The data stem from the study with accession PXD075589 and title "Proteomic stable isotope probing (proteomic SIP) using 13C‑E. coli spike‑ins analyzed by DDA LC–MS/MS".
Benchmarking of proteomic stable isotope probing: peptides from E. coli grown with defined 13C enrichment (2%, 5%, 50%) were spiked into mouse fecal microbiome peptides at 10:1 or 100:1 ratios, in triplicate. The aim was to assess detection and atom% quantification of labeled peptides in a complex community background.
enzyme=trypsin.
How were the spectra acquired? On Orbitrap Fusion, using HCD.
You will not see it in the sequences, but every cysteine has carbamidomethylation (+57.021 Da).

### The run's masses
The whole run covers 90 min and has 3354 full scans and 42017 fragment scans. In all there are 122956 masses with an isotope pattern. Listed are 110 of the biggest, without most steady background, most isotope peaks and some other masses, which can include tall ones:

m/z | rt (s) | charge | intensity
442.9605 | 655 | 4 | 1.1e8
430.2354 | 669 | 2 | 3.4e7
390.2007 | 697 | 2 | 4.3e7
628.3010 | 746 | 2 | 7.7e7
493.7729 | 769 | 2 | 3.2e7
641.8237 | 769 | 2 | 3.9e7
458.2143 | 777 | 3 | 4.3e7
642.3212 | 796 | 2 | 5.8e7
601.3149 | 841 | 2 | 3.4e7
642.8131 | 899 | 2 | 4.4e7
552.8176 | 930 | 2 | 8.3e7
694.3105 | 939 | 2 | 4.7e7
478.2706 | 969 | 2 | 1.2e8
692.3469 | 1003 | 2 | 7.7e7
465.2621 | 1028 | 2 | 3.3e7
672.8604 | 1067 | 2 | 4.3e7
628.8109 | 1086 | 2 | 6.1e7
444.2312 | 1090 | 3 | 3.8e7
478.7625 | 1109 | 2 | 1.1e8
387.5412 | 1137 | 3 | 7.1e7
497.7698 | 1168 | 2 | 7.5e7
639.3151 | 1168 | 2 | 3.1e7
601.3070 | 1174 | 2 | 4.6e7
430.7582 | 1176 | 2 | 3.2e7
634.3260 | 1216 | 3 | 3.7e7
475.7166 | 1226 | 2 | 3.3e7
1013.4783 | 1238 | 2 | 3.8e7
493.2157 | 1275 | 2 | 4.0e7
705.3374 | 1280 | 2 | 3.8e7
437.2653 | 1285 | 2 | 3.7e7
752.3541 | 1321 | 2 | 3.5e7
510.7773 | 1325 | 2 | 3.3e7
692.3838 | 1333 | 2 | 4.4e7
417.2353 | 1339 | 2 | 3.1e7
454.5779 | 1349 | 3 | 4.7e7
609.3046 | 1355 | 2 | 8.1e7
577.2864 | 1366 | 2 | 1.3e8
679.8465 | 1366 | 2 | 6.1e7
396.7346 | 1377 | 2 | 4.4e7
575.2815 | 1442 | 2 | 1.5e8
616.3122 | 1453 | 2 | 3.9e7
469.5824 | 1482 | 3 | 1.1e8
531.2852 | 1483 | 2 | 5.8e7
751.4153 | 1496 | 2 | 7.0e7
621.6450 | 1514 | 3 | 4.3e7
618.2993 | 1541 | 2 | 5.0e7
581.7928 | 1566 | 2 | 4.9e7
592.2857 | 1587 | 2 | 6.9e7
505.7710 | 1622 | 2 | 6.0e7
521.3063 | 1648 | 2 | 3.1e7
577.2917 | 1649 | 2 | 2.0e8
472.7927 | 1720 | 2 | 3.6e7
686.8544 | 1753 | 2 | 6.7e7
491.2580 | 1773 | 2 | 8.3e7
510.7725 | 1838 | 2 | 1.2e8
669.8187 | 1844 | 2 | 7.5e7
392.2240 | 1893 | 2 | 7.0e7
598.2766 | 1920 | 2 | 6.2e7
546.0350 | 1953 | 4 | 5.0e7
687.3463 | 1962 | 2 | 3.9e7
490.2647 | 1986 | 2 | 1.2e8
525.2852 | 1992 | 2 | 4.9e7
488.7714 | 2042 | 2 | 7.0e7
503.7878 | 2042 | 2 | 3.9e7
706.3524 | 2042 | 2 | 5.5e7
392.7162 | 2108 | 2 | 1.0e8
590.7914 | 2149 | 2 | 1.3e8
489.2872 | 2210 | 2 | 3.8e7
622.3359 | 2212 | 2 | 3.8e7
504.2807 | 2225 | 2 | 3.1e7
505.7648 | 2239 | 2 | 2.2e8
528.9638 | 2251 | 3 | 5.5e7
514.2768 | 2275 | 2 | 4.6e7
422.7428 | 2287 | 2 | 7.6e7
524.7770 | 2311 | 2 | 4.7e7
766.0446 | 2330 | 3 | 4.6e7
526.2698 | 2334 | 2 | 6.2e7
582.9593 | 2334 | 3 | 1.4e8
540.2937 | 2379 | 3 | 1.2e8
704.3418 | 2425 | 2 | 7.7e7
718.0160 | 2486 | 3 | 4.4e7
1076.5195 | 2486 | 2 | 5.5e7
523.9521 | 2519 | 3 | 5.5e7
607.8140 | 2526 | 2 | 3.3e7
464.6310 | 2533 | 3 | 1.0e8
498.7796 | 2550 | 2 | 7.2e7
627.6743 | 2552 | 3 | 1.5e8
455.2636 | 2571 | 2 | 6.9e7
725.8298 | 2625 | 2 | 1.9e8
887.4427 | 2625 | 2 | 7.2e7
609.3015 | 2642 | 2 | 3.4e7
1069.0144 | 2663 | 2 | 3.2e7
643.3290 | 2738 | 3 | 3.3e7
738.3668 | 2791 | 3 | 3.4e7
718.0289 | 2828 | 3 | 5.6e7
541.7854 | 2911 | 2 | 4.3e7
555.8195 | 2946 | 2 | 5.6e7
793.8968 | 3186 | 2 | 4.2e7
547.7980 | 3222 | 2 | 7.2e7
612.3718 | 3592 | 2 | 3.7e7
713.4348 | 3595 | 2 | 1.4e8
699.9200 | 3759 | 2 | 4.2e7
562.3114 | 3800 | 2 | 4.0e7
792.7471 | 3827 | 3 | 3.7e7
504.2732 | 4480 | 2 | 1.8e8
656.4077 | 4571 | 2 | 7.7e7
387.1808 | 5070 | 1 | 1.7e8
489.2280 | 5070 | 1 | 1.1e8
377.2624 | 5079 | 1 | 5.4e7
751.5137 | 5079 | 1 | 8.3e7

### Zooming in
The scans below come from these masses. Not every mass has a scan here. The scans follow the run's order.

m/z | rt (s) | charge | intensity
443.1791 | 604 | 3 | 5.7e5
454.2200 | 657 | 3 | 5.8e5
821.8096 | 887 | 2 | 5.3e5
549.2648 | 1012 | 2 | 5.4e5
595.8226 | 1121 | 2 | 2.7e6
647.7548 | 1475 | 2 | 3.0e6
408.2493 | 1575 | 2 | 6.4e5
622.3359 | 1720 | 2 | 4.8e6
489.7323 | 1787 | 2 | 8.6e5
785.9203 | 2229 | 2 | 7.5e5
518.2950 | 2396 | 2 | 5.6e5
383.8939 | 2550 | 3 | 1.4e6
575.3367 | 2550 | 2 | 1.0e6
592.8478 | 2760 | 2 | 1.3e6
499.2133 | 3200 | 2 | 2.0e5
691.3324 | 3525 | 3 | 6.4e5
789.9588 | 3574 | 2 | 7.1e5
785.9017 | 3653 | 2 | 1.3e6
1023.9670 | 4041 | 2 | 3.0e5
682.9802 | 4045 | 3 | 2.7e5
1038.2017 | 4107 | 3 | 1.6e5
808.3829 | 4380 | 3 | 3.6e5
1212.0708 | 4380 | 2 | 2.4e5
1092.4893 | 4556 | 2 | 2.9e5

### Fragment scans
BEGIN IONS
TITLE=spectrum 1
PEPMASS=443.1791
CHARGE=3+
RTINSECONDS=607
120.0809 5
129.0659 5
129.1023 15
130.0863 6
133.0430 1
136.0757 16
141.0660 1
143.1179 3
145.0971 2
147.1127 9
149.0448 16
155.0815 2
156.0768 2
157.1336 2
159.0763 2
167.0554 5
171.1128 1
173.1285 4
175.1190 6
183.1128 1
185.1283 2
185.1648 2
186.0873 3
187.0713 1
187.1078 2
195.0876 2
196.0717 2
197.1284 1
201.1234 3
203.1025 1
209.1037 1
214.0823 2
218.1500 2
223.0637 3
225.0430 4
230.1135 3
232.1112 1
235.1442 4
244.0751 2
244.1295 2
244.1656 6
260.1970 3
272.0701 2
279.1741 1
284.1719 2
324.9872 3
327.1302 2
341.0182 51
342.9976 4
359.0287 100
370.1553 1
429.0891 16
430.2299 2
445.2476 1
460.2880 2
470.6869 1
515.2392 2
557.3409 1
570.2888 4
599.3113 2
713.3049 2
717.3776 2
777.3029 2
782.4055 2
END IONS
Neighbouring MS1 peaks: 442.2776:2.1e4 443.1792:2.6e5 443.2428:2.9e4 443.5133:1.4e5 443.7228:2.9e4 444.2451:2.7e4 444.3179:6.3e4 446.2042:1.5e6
Potential peptides:
1) QCVYDM(+15.99)CAHK [90%]
Fragment matches:
129.1023,y1-H2O
130.0863,y1-NH3
133.0430,imm C(cam)
136.0757,imm Y
147.1127,y1
272.0701,b2-NH3
284.1719,y2
370.1553,b3-H2O
470.6869,y7 2+
515.2392,y4
713.3049,y6-CH4SO
777.3029,y6

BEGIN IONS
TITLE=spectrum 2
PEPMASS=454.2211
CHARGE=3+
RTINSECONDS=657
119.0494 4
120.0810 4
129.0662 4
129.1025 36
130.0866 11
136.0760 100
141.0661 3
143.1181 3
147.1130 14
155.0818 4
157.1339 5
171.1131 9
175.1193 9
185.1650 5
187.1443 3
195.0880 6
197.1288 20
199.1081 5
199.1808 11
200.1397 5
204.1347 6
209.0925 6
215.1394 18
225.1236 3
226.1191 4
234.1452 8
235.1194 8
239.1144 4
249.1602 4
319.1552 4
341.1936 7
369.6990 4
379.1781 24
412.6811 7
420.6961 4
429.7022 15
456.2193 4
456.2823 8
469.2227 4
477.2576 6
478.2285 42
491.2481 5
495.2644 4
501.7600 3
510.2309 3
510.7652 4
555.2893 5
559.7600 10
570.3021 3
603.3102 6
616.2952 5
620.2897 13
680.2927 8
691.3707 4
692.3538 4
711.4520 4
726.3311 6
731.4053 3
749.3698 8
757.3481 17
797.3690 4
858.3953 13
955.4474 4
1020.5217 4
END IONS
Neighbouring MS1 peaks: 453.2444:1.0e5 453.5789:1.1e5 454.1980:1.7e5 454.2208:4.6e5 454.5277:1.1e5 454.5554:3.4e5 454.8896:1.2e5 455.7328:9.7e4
Potential peptides:
1) ELYPTHEEQSK [90%]
Fragment matches:
129.1025,y1-H2O
130.0866,y1-NH3
136.0760,imm Y
147.1130,y1
171.1131,PT-CO internal
199.1081,PT internal
215.1394,a2
225.1236,b2-H2O
234.1452,y2
239.1144,TH internal
319.1552,y8 3+
379.1781,y6 2+
420.6961,y7-H2O 2+
429.7022,y7 2+
469.2227,y8-H2O 2+
478.2285,y8 2+
491.2481,y4
559.7600,y9 2+
620.2897,y5
757.3481,y6
858.3953,y7
955.4474,y8

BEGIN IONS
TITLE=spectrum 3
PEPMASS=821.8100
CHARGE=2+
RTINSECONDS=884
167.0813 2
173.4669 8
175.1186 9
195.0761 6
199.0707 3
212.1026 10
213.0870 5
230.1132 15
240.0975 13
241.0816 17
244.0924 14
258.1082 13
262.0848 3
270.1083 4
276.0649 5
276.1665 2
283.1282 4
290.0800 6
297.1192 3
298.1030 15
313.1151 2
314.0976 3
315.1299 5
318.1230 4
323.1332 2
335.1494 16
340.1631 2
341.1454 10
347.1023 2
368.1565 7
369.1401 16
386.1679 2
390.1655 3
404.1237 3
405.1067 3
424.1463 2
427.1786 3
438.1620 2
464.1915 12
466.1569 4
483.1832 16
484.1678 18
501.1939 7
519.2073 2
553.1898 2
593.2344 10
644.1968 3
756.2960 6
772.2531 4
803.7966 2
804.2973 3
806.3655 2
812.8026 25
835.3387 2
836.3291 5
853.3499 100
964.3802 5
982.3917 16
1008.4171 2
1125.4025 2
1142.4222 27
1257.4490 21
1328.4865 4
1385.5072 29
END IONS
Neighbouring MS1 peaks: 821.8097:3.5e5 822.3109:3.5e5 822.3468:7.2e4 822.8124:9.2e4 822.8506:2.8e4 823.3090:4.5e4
Potential peptides:
1) QEGADCEPYEECR [99%]
Fragment matches:
175.1186,y1
230.1132,a2
240.0975,b2-H2O
241.0816,b2-NH3
244.0924,GAD internal
258.1082,b2
262.0848,CE-CO internal
276.0649,DC internal
290.0800,CE internal
297.1192,b3-H2O
298.1030,b3-NH3
315.1299,b3
318.1230,y2-NH3
335.1494,y2
347.1023,ADC internal
368.1565,b4-H2O
369.1401,b4-NH3
386.1679,b4
390.1655,EPY internal
404.1237,GADC internal
405.1067,DCE internal
427.1786,y6 2+
464.1915,y3
483.1832,b5-H2O
484.1678,b5-NH3
501.1939,b5
519.2073,EPYE internal
593.2344,y4
644.1968,b6-NH3
756.2960,y5
772.2531,b7-H2O
812.8026,precursor-H2O 2+
835.3387,y6-H2O
836.3291,y6-NH3
853.3499,y6
964.3802,y7-H2O
982.3917,y7
1125.4025,y8-NH3
1142.4222,y8
1257.4490,y9
1328.4865,y10
1385.5072,y11

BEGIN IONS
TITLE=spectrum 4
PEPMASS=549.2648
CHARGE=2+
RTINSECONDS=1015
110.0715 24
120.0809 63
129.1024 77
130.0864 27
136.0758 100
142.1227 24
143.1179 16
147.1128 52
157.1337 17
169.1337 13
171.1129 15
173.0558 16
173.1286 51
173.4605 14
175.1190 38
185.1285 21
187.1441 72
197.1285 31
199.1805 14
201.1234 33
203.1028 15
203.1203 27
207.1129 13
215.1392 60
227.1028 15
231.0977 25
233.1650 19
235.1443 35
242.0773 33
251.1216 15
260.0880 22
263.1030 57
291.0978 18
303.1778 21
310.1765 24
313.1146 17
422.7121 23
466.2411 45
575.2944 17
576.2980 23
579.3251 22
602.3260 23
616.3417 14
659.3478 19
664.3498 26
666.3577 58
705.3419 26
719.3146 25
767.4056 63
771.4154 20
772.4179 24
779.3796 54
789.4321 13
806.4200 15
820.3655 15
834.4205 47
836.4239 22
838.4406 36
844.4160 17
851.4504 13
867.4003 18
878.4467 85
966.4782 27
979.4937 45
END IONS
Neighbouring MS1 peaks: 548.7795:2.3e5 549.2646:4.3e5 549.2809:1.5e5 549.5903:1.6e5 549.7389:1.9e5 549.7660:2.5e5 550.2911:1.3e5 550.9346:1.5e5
Potential peptides:
1) DGSATSIYGAR [99%]
Fragment matches:
136.0758,imm Y
173.0558,b2
175.1190,y1
242.0773,b3-H2O
260.0880,b3
303.1778,y3
313.1146,b4-H2O
466.2411,y4
579.3251,y5
666.3577,y6
767.4056,y7
838.4406,y8

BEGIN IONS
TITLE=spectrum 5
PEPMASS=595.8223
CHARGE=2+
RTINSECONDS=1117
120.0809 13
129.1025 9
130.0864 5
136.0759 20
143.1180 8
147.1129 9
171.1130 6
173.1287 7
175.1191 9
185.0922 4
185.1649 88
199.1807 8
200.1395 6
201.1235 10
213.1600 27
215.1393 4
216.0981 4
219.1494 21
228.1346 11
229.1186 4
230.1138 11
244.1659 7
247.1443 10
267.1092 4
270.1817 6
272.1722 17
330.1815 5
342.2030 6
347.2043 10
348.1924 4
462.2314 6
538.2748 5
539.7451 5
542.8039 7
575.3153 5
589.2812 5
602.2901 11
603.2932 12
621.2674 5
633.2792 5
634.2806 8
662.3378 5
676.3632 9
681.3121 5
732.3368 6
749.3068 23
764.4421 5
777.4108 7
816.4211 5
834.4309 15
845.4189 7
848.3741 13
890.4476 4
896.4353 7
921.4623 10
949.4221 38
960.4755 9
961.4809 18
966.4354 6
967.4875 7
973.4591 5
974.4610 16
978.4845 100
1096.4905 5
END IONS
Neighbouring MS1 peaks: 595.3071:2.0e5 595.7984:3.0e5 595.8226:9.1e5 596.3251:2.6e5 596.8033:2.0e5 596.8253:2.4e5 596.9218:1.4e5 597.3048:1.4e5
Potential peptides:
1) VIGSGTTLDTAR [99%]
Fragment matches:
143.1180,IG-CO internal
171.1130,IG internal
175.1191,y1
185.1649,a2
201.1235,LD-CO internal
213.1600,b2
215.1393,TL internal
229.1186,LD internal
270.1817,b3
330.1815,y3-NH3
347.2043,y3
462.2314,y4
575.3153,y5
676.3632,y6
777.4108,y7
816.4211,y8-H2O
834.4309,y8
921.4623,y9
960.4755,y10-H2O
978.4845,y10

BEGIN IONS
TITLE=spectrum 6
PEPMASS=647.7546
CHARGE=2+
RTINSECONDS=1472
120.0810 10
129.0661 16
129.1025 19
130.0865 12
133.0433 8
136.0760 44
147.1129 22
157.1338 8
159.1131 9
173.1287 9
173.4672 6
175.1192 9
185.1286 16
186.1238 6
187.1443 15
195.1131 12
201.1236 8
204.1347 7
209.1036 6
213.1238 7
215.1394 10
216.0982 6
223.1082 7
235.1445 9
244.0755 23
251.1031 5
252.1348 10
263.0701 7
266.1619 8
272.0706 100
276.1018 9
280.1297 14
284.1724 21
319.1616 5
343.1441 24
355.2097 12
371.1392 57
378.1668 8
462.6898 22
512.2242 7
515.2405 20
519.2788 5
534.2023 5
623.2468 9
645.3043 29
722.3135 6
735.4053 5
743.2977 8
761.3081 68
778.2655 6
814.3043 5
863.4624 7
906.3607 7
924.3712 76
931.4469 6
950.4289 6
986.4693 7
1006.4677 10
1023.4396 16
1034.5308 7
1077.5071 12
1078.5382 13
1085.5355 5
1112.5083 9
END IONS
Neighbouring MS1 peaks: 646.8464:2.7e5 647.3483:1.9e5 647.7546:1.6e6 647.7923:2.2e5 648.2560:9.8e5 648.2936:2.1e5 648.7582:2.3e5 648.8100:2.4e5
Against scan 1, the neutral mass is about 33.02 Da lighter. Shared peaks include that scan's y1, y2 and y4.
Potential peptides:
1) (-17.03)-QCVYDMCAHK [99%]
Fragment matches:
129.1025,y1-H2O
130.0865,y1-NH3
133.0433,imm C(cam)
136.0760,imm Y
147.1129,y1
209.1036,AH internal
244.0755,a2
266.1619,y2-H2O
272.0706,b2
284.1724,y2
343.1441,a3
355.2097,y3
371.1392,b3
378.1668,VYD internal
462.6898,y7 2+
512.2242,y8 2+
515.2405,y4
534.2023,b4
743.2977,y6-H2O
761.3081,y6
906.3607,y7-H2O
924.3712,y7
1023.4396,y8

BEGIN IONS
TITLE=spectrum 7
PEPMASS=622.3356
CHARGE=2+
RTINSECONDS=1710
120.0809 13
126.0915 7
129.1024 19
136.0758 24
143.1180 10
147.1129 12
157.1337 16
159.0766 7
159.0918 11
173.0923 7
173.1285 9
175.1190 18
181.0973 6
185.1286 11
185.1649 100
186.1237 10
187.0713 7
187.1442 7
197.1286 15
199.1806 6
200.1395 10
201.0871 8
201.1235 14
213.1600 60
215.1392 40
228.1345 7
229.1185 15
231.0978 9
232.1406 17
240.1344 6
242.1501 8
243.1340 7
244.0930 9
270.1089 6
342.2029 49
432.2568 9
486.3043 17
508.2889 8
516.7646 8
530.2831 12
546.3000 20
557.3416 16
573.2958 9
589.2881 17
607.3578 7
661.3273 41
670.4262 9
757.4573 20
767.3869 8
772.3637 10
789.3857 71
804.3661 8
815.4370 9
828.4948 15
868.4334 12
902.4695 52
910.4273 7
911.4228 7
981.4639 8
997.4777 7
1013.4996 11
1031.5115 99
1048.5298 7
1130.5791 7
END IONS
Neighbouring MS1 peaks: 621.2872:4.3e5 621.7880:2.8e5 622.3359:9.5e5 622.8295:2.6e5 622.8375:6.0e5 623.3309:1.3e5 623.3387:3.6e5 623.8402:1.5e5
Potential peptides: no peptide assigned

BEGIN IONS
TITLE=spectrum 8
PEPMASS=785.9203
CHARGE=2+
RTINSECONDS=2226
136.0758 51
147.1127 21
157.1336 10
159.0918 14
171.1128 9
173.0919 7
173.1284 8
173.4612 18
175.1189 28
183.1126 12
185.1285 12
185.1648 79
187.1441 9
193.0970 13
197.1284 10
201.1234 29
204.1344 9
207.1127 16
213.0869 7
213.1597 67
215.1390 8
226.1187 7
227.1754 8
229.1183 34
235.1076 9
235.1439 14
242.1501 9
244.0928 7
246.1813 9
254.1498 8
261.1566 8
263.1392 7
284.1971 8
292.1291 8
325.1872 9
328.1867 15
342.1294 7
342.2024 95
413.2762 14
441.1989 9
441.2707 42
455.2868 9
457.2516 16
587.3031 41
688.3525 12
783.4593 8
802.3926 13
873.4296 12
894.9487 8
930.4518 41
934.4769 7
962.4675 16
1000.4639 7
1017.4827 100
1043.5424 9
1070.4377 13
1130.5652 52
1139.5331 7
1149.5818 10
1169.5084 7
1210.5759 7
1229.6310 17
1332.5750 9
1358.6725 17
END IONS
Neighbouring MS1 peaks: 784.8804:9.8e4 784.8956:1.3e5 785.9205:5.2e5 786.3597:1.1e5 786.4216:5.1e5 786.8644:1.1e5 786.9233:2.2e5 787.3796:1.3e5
Potential peptides:
1) LVEVISGANTPDEVK [99%]
Fragment matches:
147.1127,y1
173.1284,IS-CO internal
183.1126,IS-H2O internal
185.1648,a2
201.1234,IS internal
213.0869,PD internal
213.1597,b2
229.1183,VE internal
246.1813,y2
328.1867,VEV internal
342.1294,PDE internal
342.2024,b3
413.2762,a4
441.1989,PDEV internal
441.2707,b4
587.3031,y5
688.3525,y6
802.3926,y7
873.4296,y8
930.4518,y9
1000.4639,y10-NH3
1017.4827,y10
1130.5652,y11
1229.6310,y12
1358.6725,y13

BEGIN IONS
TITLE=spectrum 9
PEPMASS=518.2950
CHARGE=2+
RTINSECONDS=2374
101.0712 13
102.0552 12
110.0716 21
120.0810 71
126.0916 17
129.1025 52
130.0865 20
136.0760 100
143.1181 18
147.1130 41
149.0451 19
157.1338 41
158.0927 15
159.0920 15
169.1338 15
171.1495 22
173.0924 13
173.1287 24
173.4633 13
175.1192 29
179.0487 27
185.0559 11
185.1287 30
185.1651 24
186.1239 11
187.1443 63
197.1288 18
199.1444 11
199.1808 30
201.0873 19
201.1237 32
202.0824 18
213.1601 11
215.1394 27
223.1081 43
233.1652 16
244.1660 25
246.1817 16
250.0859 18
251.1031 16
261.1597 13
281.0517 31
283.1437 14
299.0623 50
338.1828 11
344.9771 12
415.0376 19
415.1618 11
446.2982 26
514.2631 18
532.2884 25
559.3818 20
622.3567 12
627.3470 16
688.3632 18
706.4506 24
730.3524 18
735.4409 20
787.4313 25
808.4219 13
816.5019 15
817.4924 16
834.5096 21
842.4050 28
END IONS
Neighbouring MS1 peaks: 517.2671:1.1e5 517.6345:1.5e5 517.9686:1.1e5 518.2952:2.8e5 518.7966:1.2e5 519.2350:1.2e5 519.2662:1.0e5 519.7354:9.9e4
Potential peptides:
1) SNQFISLVK [99%]
Fragment matches:
101.0712,imm Q
120.0810,imm F
129.1025,y1-H2O
130.0865,y1-NH3
147.1130,y1
185.0559,b2-NH3
202.0824,b2
215.1394,y4-NH3 2+
246.1817,y2
446.2982,y4
559.3818,y5
706.4506,y6
816.5019,y7-H2O
834.5096,y7

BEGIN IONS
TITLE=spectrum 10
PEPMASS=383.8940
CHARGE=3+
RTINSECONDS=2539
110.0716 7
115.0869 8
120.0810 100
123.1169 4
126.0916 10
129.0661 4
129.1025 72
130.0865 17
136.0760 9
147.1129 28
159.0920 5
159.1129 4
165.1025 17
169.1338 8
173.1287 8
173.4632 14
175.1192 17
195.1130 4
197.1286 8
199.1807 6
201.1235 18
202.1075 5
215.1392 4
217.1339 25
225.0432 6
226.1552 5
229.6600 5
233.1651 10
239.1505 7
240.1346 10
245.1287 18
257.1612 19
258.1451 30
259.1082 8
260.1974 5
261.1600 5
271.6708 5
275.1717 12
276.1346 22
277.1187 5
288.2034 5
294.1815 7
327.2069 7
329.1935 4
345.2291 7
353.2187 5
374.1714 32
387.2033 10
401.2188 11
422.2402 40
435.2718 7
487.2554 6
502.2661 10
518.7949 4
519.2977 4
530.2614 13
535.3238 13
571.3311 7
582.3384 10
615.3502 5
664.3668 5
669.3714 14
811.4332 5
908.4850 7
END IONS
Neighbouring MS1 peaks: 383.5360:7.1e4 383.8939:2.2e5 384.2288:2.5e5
Potential peptides:
1) IKPFEIFQK [99%]
Fragment matches:
120.0810,imm F
129.1025,y1-H2O
130.0865,y1-NH3
147.1129,y1
257.1612,y2-H2O
258.1451,y2-NH3
275.1717,y2
374.1714,PFE internal
422.2402,y3
487.2554,PFEI internal
502.2661,KPFE internal
518.7949,y8 2+
519.2977,y8 2+ 13C
535.3238,y4
615.3502,b5
664.3668,y5
811.4332,y6
908.4850,y7

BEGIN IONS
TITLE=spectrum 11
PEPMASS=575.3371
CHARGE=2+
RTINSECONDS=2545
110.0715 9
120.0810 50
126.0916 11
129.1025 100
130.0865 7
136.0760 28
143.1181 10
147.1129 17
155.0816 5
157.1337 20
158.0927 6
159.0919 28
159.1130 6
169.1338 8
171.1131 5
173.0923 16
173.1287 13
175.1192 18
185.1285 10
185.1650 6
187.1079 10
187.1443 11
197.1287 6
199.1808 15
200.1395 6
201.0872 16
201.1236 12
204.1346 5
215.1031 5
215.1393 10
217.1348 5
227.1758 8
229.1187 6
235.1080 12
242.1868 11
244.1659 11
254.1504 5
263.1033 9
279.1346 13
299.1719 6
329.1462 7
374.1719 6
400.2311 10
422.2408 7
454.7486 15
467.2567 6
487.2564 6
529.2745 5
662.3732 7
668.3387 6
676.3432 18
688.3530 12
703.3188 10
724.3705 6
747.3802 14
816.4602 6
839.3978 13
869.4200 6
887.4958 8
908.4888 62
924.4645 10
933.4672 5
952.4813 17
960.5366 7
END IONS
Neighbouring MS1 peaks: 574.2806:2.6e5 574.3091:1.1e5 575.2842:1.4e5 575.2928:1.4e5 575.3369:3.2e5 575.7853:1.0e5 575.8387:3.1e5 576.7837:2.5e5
The same neutral mass as scan 10, at another charge and at about the same time. Shared peaks include scan 10's y1, y3 and y7.
Potential peptides:
1) IKPFEIFQK [75%]
Fragment matches:
120.0810,imm F
129.1025,y1-H2O
130.0865,y1-NH3
147.1129,y1
242.1868,b2
299.1719,b5-H2O 2+
374.1719,PFE internal
422.2408,y3
454.7486,y7 2+
487.2564,PFEI internal
908.4888,y7

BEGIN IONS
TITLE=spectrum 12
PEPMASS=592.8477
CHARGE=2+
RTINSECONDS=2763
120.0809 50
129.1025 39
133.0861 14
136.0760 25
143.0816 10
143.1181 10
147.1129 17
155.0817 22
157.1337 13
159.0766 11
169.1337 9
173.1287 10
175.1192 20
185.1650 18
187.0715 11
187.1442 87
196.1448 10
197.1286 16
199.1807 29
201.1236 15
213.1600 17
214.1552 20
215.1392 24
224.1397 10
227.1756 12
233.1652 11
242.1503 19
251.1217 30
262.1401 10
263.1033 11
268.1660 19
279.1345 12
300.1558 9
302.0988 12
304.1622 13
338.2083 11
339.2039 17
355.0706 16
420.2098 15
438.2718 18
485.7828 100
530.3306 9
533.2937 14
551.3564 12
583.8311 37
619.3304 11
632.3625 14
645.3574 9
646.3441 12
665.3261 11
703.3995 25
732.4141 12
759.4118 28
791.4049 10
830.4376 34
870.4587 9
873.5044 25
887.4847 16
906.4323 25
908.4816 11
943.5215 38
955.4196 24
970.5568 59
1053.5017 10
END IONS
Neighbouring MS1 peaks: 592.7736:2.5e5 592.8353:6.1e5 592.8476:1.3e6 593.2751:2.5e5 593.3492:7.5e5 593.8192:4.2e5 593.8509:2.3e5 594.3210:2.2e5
Potential peptides:
1) TLPGIAVISAKD [99%]
Fragment matches:
187.1442,a2
197.1286,b2-H2O
215.1392,b2
242.1503,GIA internal
262.1401,y2
268.1660,LPG internal
339.2039,PGIA internal
420.2098,y4
438.2718,PGIAV internal
485.7828,y10 2+
533.2937,y5
551.3564,PGIAVI internal
632.3625,y6
703.3995,y7
873.5044,y9
970.5568,y10

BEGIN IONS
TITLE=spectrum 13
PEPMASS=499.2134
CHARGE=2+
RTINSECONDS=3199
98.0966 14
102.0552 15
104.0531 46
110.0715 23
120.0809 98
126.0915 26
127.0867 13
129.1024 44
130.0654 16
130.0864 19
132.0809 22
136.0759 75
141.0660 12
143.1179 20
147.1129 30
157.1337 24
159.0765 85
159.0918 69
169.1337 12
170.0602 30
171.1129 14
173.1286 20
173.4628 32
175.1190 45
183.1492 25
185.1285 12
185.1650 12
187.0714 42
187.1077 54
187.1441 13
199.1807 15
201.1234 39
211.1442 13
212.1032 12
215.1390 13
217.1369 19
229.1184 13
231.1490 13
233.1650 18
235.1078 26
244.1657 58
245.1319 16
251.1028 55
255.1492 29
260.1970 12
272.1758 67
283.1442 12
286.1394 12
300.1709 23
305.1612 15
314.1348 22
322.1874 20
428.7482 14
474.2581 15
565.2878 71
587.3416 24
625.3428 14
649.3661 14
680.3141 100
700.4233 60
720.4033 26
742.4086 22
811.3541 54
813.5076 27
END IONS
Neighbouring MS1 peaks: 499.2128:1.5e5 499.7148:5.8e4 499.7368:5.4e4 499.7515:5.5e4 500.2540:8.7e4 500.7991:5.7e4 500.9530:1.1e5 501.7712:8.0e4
Potential peptides:
1) DAMDGWFR [99%]
Fragment matches:
104.0531,imm M
120.0809,imm F
159.0765,a2
159.0918,imm W
175.1190,y1
187.0714,b2
283.1442,y4 2+
305.1612,y2-NH3
322.1874,y2
565.2878,y4
680.3141,y5
811.3541,y6

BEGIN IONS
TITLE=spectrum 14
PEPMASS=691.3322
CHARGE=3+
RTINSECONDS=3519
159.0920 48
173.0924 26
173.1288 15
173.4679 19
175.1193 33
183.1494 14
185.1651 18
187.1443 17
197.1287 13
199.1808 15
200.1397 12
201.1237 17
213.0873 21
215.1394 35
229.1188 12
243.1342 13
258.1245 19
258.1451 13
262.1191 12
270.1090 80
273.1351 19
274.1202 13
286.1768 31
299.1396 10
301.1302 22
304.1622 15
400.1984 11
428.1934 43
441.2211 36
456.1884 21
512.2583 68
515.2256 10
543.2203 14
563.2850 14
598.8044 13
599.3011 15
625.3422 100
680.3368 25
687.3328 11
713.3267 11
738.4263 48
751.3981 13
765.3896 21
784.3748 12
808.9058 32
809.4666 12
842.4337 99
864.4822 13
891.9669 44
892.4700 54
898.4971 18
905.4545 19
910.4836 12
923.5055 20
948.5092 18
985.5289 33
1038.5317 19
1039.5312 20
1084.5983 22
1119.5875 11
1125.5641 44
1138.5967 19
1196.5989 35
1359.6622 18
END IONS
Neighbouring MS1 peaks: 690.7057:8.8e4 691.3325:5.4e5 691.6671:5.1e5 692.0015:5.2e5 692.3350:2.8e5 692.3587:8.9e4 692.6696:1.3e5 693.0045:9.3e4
Potential peptides:
1) GPDWSGIYASDNAILAHER [99%]
Fragment matches:
159.0920,imm W
175.1193,y1
213.0873,PD internal
258.1451,SGI internal
270.1090,b3
274.1202,WS internal
304.1622,y2
428.1934,a4
441.2211,y3
456.1884,b4
512.2583,y4
515.2256,a5
543.2203,b5
563.2850,y10 2+
598.8044,y11 2+
599.3011,y11 2+ 13C
625.3422,y5
680.3368,y12 2+
713.3267,b7
738.4263,y6
765.3896,y14 2+
808.9058,y15 2+
809.4666,y7
923.5055,y8
1038.5317,y9
1039.5312,y9 13C
1125.5641,y10
1196.5989,y11
1359.6622,y12

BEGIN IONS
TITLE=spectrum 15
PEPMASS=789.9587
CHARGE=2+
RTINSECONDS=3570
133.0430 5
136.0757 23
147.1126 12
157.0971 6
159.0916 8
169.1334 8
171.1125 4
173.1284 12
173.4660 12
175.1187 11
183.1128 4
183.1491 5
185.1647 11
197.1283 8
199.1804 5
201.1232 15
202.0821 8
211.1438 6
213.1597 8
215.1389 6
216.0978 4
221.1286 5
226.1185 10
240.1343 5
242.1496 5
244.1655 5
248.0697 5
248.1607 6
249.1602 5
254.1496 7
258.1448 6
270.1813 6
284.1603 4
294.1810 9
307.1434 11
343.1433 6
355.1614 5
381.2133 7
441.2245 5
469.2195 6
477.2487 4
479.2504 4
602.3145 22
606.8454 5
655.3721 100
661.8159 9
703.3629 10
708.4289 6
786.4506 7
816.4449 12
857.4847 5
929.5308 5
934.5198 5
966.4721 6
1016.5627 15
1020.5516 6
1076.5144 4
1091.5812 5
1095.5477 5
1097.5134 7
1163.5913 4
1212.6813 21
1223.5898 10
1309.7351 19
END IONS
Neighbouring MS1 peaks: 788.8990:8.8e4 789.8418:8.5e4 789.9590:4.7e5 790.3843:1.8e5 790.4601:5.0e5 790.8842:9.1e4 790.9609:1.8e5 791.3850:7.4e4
Potential peptides:
1) GVLPPVSILTPEQTK [99%]
Fragment matches:
147.1126,y1
157.0971,b2
169.1334,PV-CO internal
173.1284,SI-CO internal
183.1128,SI-H2O internal
183.1491,LP-CO internal
185.1647,VL-CO internal
197.1283,PV internal
201.1232,SI internal
211.1438,LP internal
213.1597,VL internal
215.1389,LT internal
248.1607,y2
270.1813,b3
284.1603,PVS internal
294.1810,PPV internal
355.1614,PEQ internal
381.2133,PPVS internal
602.3145,y5
606.8454,y11 2+
655.3721,y12 2+
703.3629,y6
816.4449,y7
929.5308,y8
1016.5627,y9
1212.6813,y11
1309.7351,y12

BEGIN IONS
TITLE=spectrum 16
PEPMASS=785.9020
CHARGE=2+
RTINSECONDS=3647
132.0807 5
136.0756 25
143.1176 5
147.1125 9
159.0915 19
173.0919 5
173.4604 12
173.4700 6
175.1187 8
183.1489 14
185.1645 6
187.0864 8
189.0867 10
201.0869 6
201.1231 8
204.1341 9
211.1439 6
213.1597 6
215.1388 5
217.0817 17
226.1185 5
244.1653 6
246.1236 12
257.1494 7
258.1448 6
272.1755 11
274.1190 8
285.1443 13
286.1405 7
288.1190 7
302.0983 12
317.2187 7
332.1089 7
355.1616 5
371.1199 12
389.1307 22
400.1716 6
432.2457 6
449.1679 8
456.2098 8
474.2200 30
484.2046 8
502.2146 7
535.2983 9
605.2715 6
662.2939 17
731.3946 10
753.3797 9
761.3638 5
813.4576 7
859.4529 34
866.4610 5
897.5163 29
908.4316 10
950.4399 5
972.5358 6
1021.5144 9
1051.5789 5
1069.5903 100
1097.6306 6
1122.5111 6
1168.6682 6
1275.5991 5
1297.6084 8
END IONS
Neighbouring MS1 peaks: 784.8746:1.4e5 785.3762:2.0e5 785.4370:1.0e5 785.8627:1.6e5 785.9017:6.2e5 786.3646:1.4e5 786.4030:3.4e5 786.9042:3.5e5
Potential peptides:
1) SEDGLPIGAGLEDLGK [99%]
Fragment matches:
147.1125,y1
189.0867,a2
204.1341,y2
217.0817,b2
286.1405,DGL internal
302.0983,EDG internal
317.2187,y3
332.1089,b3
371.1199,b4-H2O
389.1307,b4
432.2457,y4
474.2200,a5
484.2046,b5-H2O
502.2146,b5
535.2983,y11 2+
731.3946,y7
859.4529,y9
972.5358,y10
1051.5789,y11-H2O
1069.5903,y11

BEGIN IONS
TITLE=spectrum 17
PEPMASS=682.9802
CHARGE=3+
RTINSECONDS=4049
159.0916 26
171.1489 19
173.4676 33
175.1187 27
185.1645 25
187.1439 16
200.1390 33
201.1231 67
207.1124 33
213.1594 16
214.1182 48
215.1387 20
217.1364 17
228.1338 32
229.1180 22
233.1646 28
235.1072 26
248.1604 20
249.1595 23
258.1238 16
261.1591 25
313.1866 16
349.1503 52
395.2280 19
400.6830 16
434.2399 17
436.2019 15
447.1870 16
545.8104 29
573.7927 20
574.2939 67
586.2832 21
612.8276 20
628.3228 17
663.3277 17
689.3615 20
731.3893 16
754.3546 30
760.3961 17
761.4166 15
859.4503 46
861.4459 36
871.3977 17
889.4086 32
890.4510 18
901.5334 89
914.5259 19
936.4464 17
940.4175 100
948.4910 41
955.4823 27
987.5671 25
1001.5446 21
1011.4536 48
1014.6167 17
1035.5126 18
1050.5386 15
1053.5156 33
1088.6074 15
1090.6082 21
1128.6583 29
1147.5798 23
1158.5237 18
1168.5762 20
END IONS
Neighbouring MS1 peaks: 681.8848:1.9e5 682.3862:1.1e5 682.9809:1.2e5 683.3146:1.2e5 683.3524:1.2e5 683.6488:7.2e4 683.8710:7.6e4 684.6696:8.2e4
Potential peptides:
1) TEQNLMTAFAGECQAFTK [90%]
Fragment matches:
248.1604,y2
395.2280,y3
586.2832,b5
754.3546,y6
871.3977,b8-H2O
889.4086,b8
940.4175,y8
1011.4536,y9
1158.5237,y10
Likely interfering peptide: YANIGDIIVASVK (2+, m/z 681.88): b2 235.1072, b3 349.1503, y9 901.5334, y10 1014.6167, y11 1128.6583

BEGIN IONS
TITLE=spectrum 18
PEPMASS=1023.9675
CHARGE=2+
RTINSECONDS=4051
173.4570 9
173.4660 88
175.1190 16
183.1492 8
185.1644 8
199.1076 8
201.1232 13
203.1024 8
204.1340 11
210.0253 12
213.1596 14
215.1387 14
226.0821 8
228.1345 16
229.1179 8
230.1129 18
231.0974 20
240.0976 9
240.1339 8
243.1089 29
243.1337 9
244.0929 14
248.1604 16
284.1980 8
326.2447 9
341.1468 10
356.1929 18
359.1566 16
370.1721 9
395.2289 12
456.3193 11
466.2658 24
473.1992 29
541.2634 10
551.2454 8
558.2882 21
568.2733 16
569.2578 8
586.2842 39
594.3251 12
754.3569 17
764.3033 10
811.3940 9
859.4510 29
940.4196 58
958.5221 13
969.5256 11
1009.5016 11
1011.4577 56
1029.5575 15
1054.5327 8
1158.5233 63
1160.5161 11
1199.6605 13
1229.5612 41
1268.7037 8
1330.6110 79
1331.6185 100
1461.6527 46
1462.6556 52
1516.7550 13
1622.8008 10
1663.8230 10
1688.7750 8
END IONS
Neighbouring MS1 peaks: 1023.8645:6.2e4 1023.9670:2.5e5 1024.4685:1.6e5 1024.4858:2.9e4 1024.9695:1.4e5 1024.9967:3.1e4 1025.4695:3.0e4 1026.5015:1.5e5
Same neutral mass as scan 17, at another charge and at about the same time. Shared peaks include that scan's b5, y2, y3, y6, y8, y9 and y10.
Potential peptides:
1) TEQNLMTAFAGECQAFTK [99%]
Fragment matches:
203.1024,a2
228.1345,NL internal
231.0974,b2
243.1089,QN internal
248.1604,y2
341.1468,b3-H2O
356.1929,QNL internal
359.1566,b3
395.2289,y3
466.2658,y4
473.1992,b4
558.2882,a5
568.2733,b5-H2O
569.2578,b5-NH3
586.2842,b5
594.3251,y5
754.3569,y6
940.4196,y8
1011.4577,y9
1158.5233,y10
1229.5612,y11
1330.6110,y12
1331.6185,y12 13C
1461.6527,y13
1462.6556,y13 13C
1688.7750,y15

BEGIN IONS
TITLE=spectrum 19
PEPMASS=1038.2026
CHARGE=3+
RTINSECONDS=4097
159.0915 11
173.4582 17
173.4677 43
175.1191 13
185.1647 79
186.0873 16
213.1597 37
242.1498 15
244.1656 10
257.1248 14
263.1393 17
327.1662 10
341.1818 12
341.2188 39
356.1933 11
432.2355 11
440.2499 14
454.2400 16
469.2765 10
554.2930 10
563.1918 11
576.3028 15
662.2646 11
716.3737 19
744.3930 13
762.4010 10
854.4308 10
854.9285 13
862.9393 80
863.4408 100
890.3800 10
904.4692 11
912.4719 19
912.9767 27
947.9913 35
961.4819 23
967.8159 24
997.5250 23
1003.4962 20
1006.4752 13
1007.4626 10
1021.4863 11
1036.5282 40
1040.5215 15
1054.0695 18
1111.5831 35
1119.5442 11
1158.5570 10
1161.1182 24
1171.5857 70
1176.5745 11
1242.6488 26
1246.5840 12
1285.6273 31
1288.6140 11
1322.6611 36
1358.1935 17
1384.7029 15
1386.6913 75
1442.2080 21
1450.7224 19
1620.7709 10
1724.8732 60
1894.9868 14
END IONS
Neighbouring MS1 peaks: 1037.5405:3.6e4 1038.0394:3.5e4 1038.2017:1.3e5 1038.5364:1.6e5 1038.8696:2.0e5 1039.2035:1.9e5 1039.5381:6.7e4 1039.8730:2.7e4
Potential peptides:
1) VIQGACYVDLVAVPDKVNPATNQVEAWR [99%]
Fragment matches:
159.0915,imm W
175.1191,y1
185.1647,a2
186.0873,QG internal
213.1597,b2
242.1498,IQ internal
257.1248,QGA internal
263.1393,YV internal
341.1818,PDK internal
341.2188,b3
432.2355,y3
440.2499,VPDK internal
469.2765,b5
554.2930,PDKVN internal
854.4308,y15-NH3 2+
854.9285,y15-NH3 2+ 13C
862.9393,y15 2+
863.4408,y15 2+ 13C
912.4719,y16 2+
912.9767,y16 2+ 13C
947.9913,y17 2+
997.5250,y18 2+
1003.4962,y8
1006.4752,b9
1054.0695,y19 2+
1111.5831,y20 2+
1119.5442,b10
1161.1182,y21 2+
1171.5857,y10
1242.6488,y22 2+
1285.6273,y11
1322.6611,y23 2+
1358.1935,y24 2+
1384.7029,y12
1386.6913,y25 2+
1442.2080,y26-NH3 2+
1450.7224,y26 2+
1724.8732,y15
1894.9868,y17

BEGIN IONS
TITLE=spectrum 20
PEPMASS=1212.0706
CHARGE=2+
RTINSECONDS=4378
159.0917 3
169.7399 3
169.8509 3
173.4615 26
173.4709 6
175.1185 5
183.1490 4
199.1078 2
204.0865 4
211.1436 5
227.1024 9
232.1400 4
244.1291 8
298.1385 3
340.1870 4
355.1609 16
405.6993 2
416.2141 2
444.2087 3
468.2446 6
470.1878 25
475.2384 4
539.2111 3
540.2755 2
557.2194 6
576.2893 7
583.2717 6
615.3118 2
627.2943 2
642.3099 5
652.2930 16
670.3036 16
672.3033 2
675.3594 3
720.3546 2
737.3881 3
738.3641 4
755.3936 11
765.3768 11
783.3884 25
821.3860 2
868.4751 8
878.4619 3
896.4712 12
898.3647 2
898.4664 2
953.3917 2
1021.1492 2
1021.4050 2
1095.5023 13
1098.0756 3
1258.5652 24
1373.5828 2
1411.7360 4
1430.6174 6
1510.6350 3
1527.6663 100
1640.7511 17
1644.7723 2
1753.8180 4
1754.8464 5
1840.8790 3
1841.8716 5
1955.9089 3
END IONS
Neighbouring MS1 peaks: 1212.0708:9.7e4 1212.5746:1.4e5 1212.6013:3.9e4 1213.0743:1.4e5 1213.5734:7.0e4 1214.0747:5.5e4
Potential peptides:
1) IPEQDSLLPGDYPCYVTGWGR [99%]
Fragment matches:
159.0917,imm W
175.1185,y1
183.1490,a2
199.1078,PE-CO internal
211.1436,b2
227.1024,PE internal
232.1400,y2
340.1870,b3
355.1609,PEQ internal
444.2087,QDSL internal
468.2446,b4
470.1878,PEQD internal
475.2384,y4
557.2194,PEQDS internal
576.2893,y5
583.2717,b5
642.3099,a6
652.2930,b6-H2O
670.3036,b6
675.3594,y6
755.3936,a7
765.3768,b7-H2O
783.3884,b7
821.3860,y7-NH3
868.4751,a8
878.4619,b8-H2O
896.4712,b8
1095.5023,y9
1258.5652,y10
1373.5828,y11
1430.6174,y12
1510.6350,y13-NH3
1527.6663,y13
1640.7511,y14
1840.8790,y16
1841.8716,y16 13C
1955.9089,y17

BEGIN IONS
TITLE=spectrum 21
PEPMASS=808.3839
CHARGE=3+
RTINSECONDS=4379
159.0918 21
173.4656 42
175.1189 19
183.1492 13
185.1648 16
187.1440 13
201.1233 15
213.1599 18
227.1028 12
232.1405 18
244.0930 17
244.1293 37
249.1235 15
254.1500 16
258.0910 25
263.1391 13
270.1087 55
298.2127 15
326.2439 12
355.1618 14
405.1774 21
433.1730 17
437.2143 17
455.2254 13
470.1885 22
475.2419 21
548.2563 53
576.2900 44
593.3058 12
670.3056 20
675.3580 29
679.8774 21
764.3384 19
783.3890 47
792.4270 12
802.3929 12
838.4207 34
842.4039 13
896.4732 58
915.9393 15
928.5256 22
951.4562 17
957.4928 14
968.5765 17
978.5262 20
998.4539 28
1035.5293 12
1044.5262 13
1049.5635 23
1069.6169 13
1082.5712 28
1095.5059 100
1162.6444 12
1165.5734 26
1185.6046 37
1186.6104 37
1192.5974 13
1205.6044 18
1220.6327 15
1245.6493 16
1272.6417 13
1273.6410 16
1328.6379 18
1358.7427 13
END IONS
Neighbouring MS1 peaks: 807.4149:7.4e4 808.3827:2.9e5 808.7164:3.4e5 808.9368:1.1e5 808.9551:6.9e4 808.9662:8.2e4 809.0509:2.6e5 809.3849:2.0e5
Same neutral mass as scan 20, at another charge and at about the same time. Shared peaks include that scan's b7, b8, y1, y2, y4, y5, y6 and y9.
Potential peptides:
1) IPEQDSLLPGDYPCYVTGWGR [99%]
Fragment matches:
159.0918,imm W
175.1189,y1
183.1492,a2
201.1233,SL internal
227.1028,PE internal
232.1405,y2
244.0930,QD internal
258.0910,PC internal
263.1391,YV internal
270.1087,PGD internal
355.1618,PEQ internal
433.1730,PGDY internal
470.1885,PEQD internal
475.2419,y4
548.2563,y9 2+
576.2900,y5
670.3056,b6
675.3580,y6
764.3384,y13 2+
783.3890,b7
838.4207,y7
896.4732,b8
998.4539,y8
1095.5059,y9
1165.5734,b11
1328.6379,b12

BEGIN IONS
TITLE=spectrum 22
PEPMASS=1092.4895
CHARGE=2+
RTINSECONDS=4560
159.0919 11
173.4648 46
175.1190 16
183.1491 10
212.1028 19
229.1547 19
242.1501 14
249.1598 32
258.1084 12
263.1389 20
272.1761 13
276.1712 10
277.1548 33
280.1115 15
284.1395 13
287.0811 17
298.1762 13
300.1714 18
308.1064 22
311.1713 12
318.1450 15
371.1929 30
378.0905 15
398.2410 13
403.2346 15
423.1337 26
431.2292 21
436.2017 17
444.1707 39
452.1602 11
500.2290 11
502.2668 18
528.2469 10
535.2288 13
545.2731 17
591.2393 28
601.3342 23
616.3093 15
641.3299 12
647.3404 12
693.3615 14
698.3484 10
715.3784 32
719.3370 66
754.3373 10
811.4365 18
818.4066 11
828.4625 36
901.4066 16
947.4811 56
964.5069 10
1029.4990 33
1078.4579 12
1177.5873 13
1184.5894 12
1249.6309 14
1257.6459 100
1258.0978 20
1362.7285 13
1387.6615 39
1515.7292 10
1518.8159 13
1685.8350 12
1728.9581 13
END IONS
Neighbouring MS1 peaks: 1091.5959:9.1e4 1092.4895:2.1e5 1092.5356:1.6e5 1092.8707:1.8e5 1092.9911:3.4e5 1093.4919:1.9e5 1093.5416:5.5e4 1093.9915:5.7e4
Potential peptides:
1) GCCFDSSIPNVPWCFKPL [45%]
Fragment matches:
159.0919,imm W
229.1547,y2
378.0905,b3
947.4811,y7
1257.6459,y10

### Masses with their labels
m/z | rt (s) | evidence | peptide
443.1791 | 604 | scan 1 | QCVYDM(+15.99)CAHK
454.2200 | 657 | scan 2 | ELYPTHEEQSK
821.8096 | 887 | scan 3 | QEGADCEPYEECR
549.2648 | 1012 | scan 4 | DGSATSIYGAR
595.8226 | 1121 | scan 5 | VIGSGTTLDTAR
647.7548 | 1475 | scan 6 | (-17.03)-QCVYDMCAHK
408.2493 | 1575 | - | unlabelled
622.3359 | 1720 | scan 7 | unlabelled
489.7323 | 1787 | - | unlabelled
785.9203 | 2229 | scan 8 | LVEVISGANTPDEVK
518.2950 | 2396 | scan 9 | SNQFISLVK
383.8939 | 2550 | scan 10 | IKPFEIFQK
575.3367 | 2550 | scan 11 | IKPFEIFQK (uncertain)
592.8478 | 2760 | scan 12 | TLPGIAVISAKD
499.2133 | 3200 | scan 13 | DAMDGWFR
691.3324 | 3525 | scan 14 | GPDWSGIYASDNAILAHER
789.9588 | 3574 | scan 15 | GVLPPVSILTPEQTK
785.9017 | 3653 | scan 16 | SEDGLPIGAGLEDLGK
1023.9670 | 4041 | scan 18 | TEQNLMTAFAGECQAFTK
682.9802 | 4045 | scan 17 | TEQNLMTAFAGECQAFTK
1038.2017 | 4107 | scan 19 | VIQGACYVDLVAVPDKVNPATNQVEAWR
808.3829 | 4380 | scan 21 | IPEQDSLLPGDYPCYVTGWGR
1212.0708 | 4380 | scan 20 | IPEQDSLLPGDYPCYVTGWGR
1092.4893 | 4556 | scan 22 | GCCFDSSIPNVPWCFKPL (only a guess)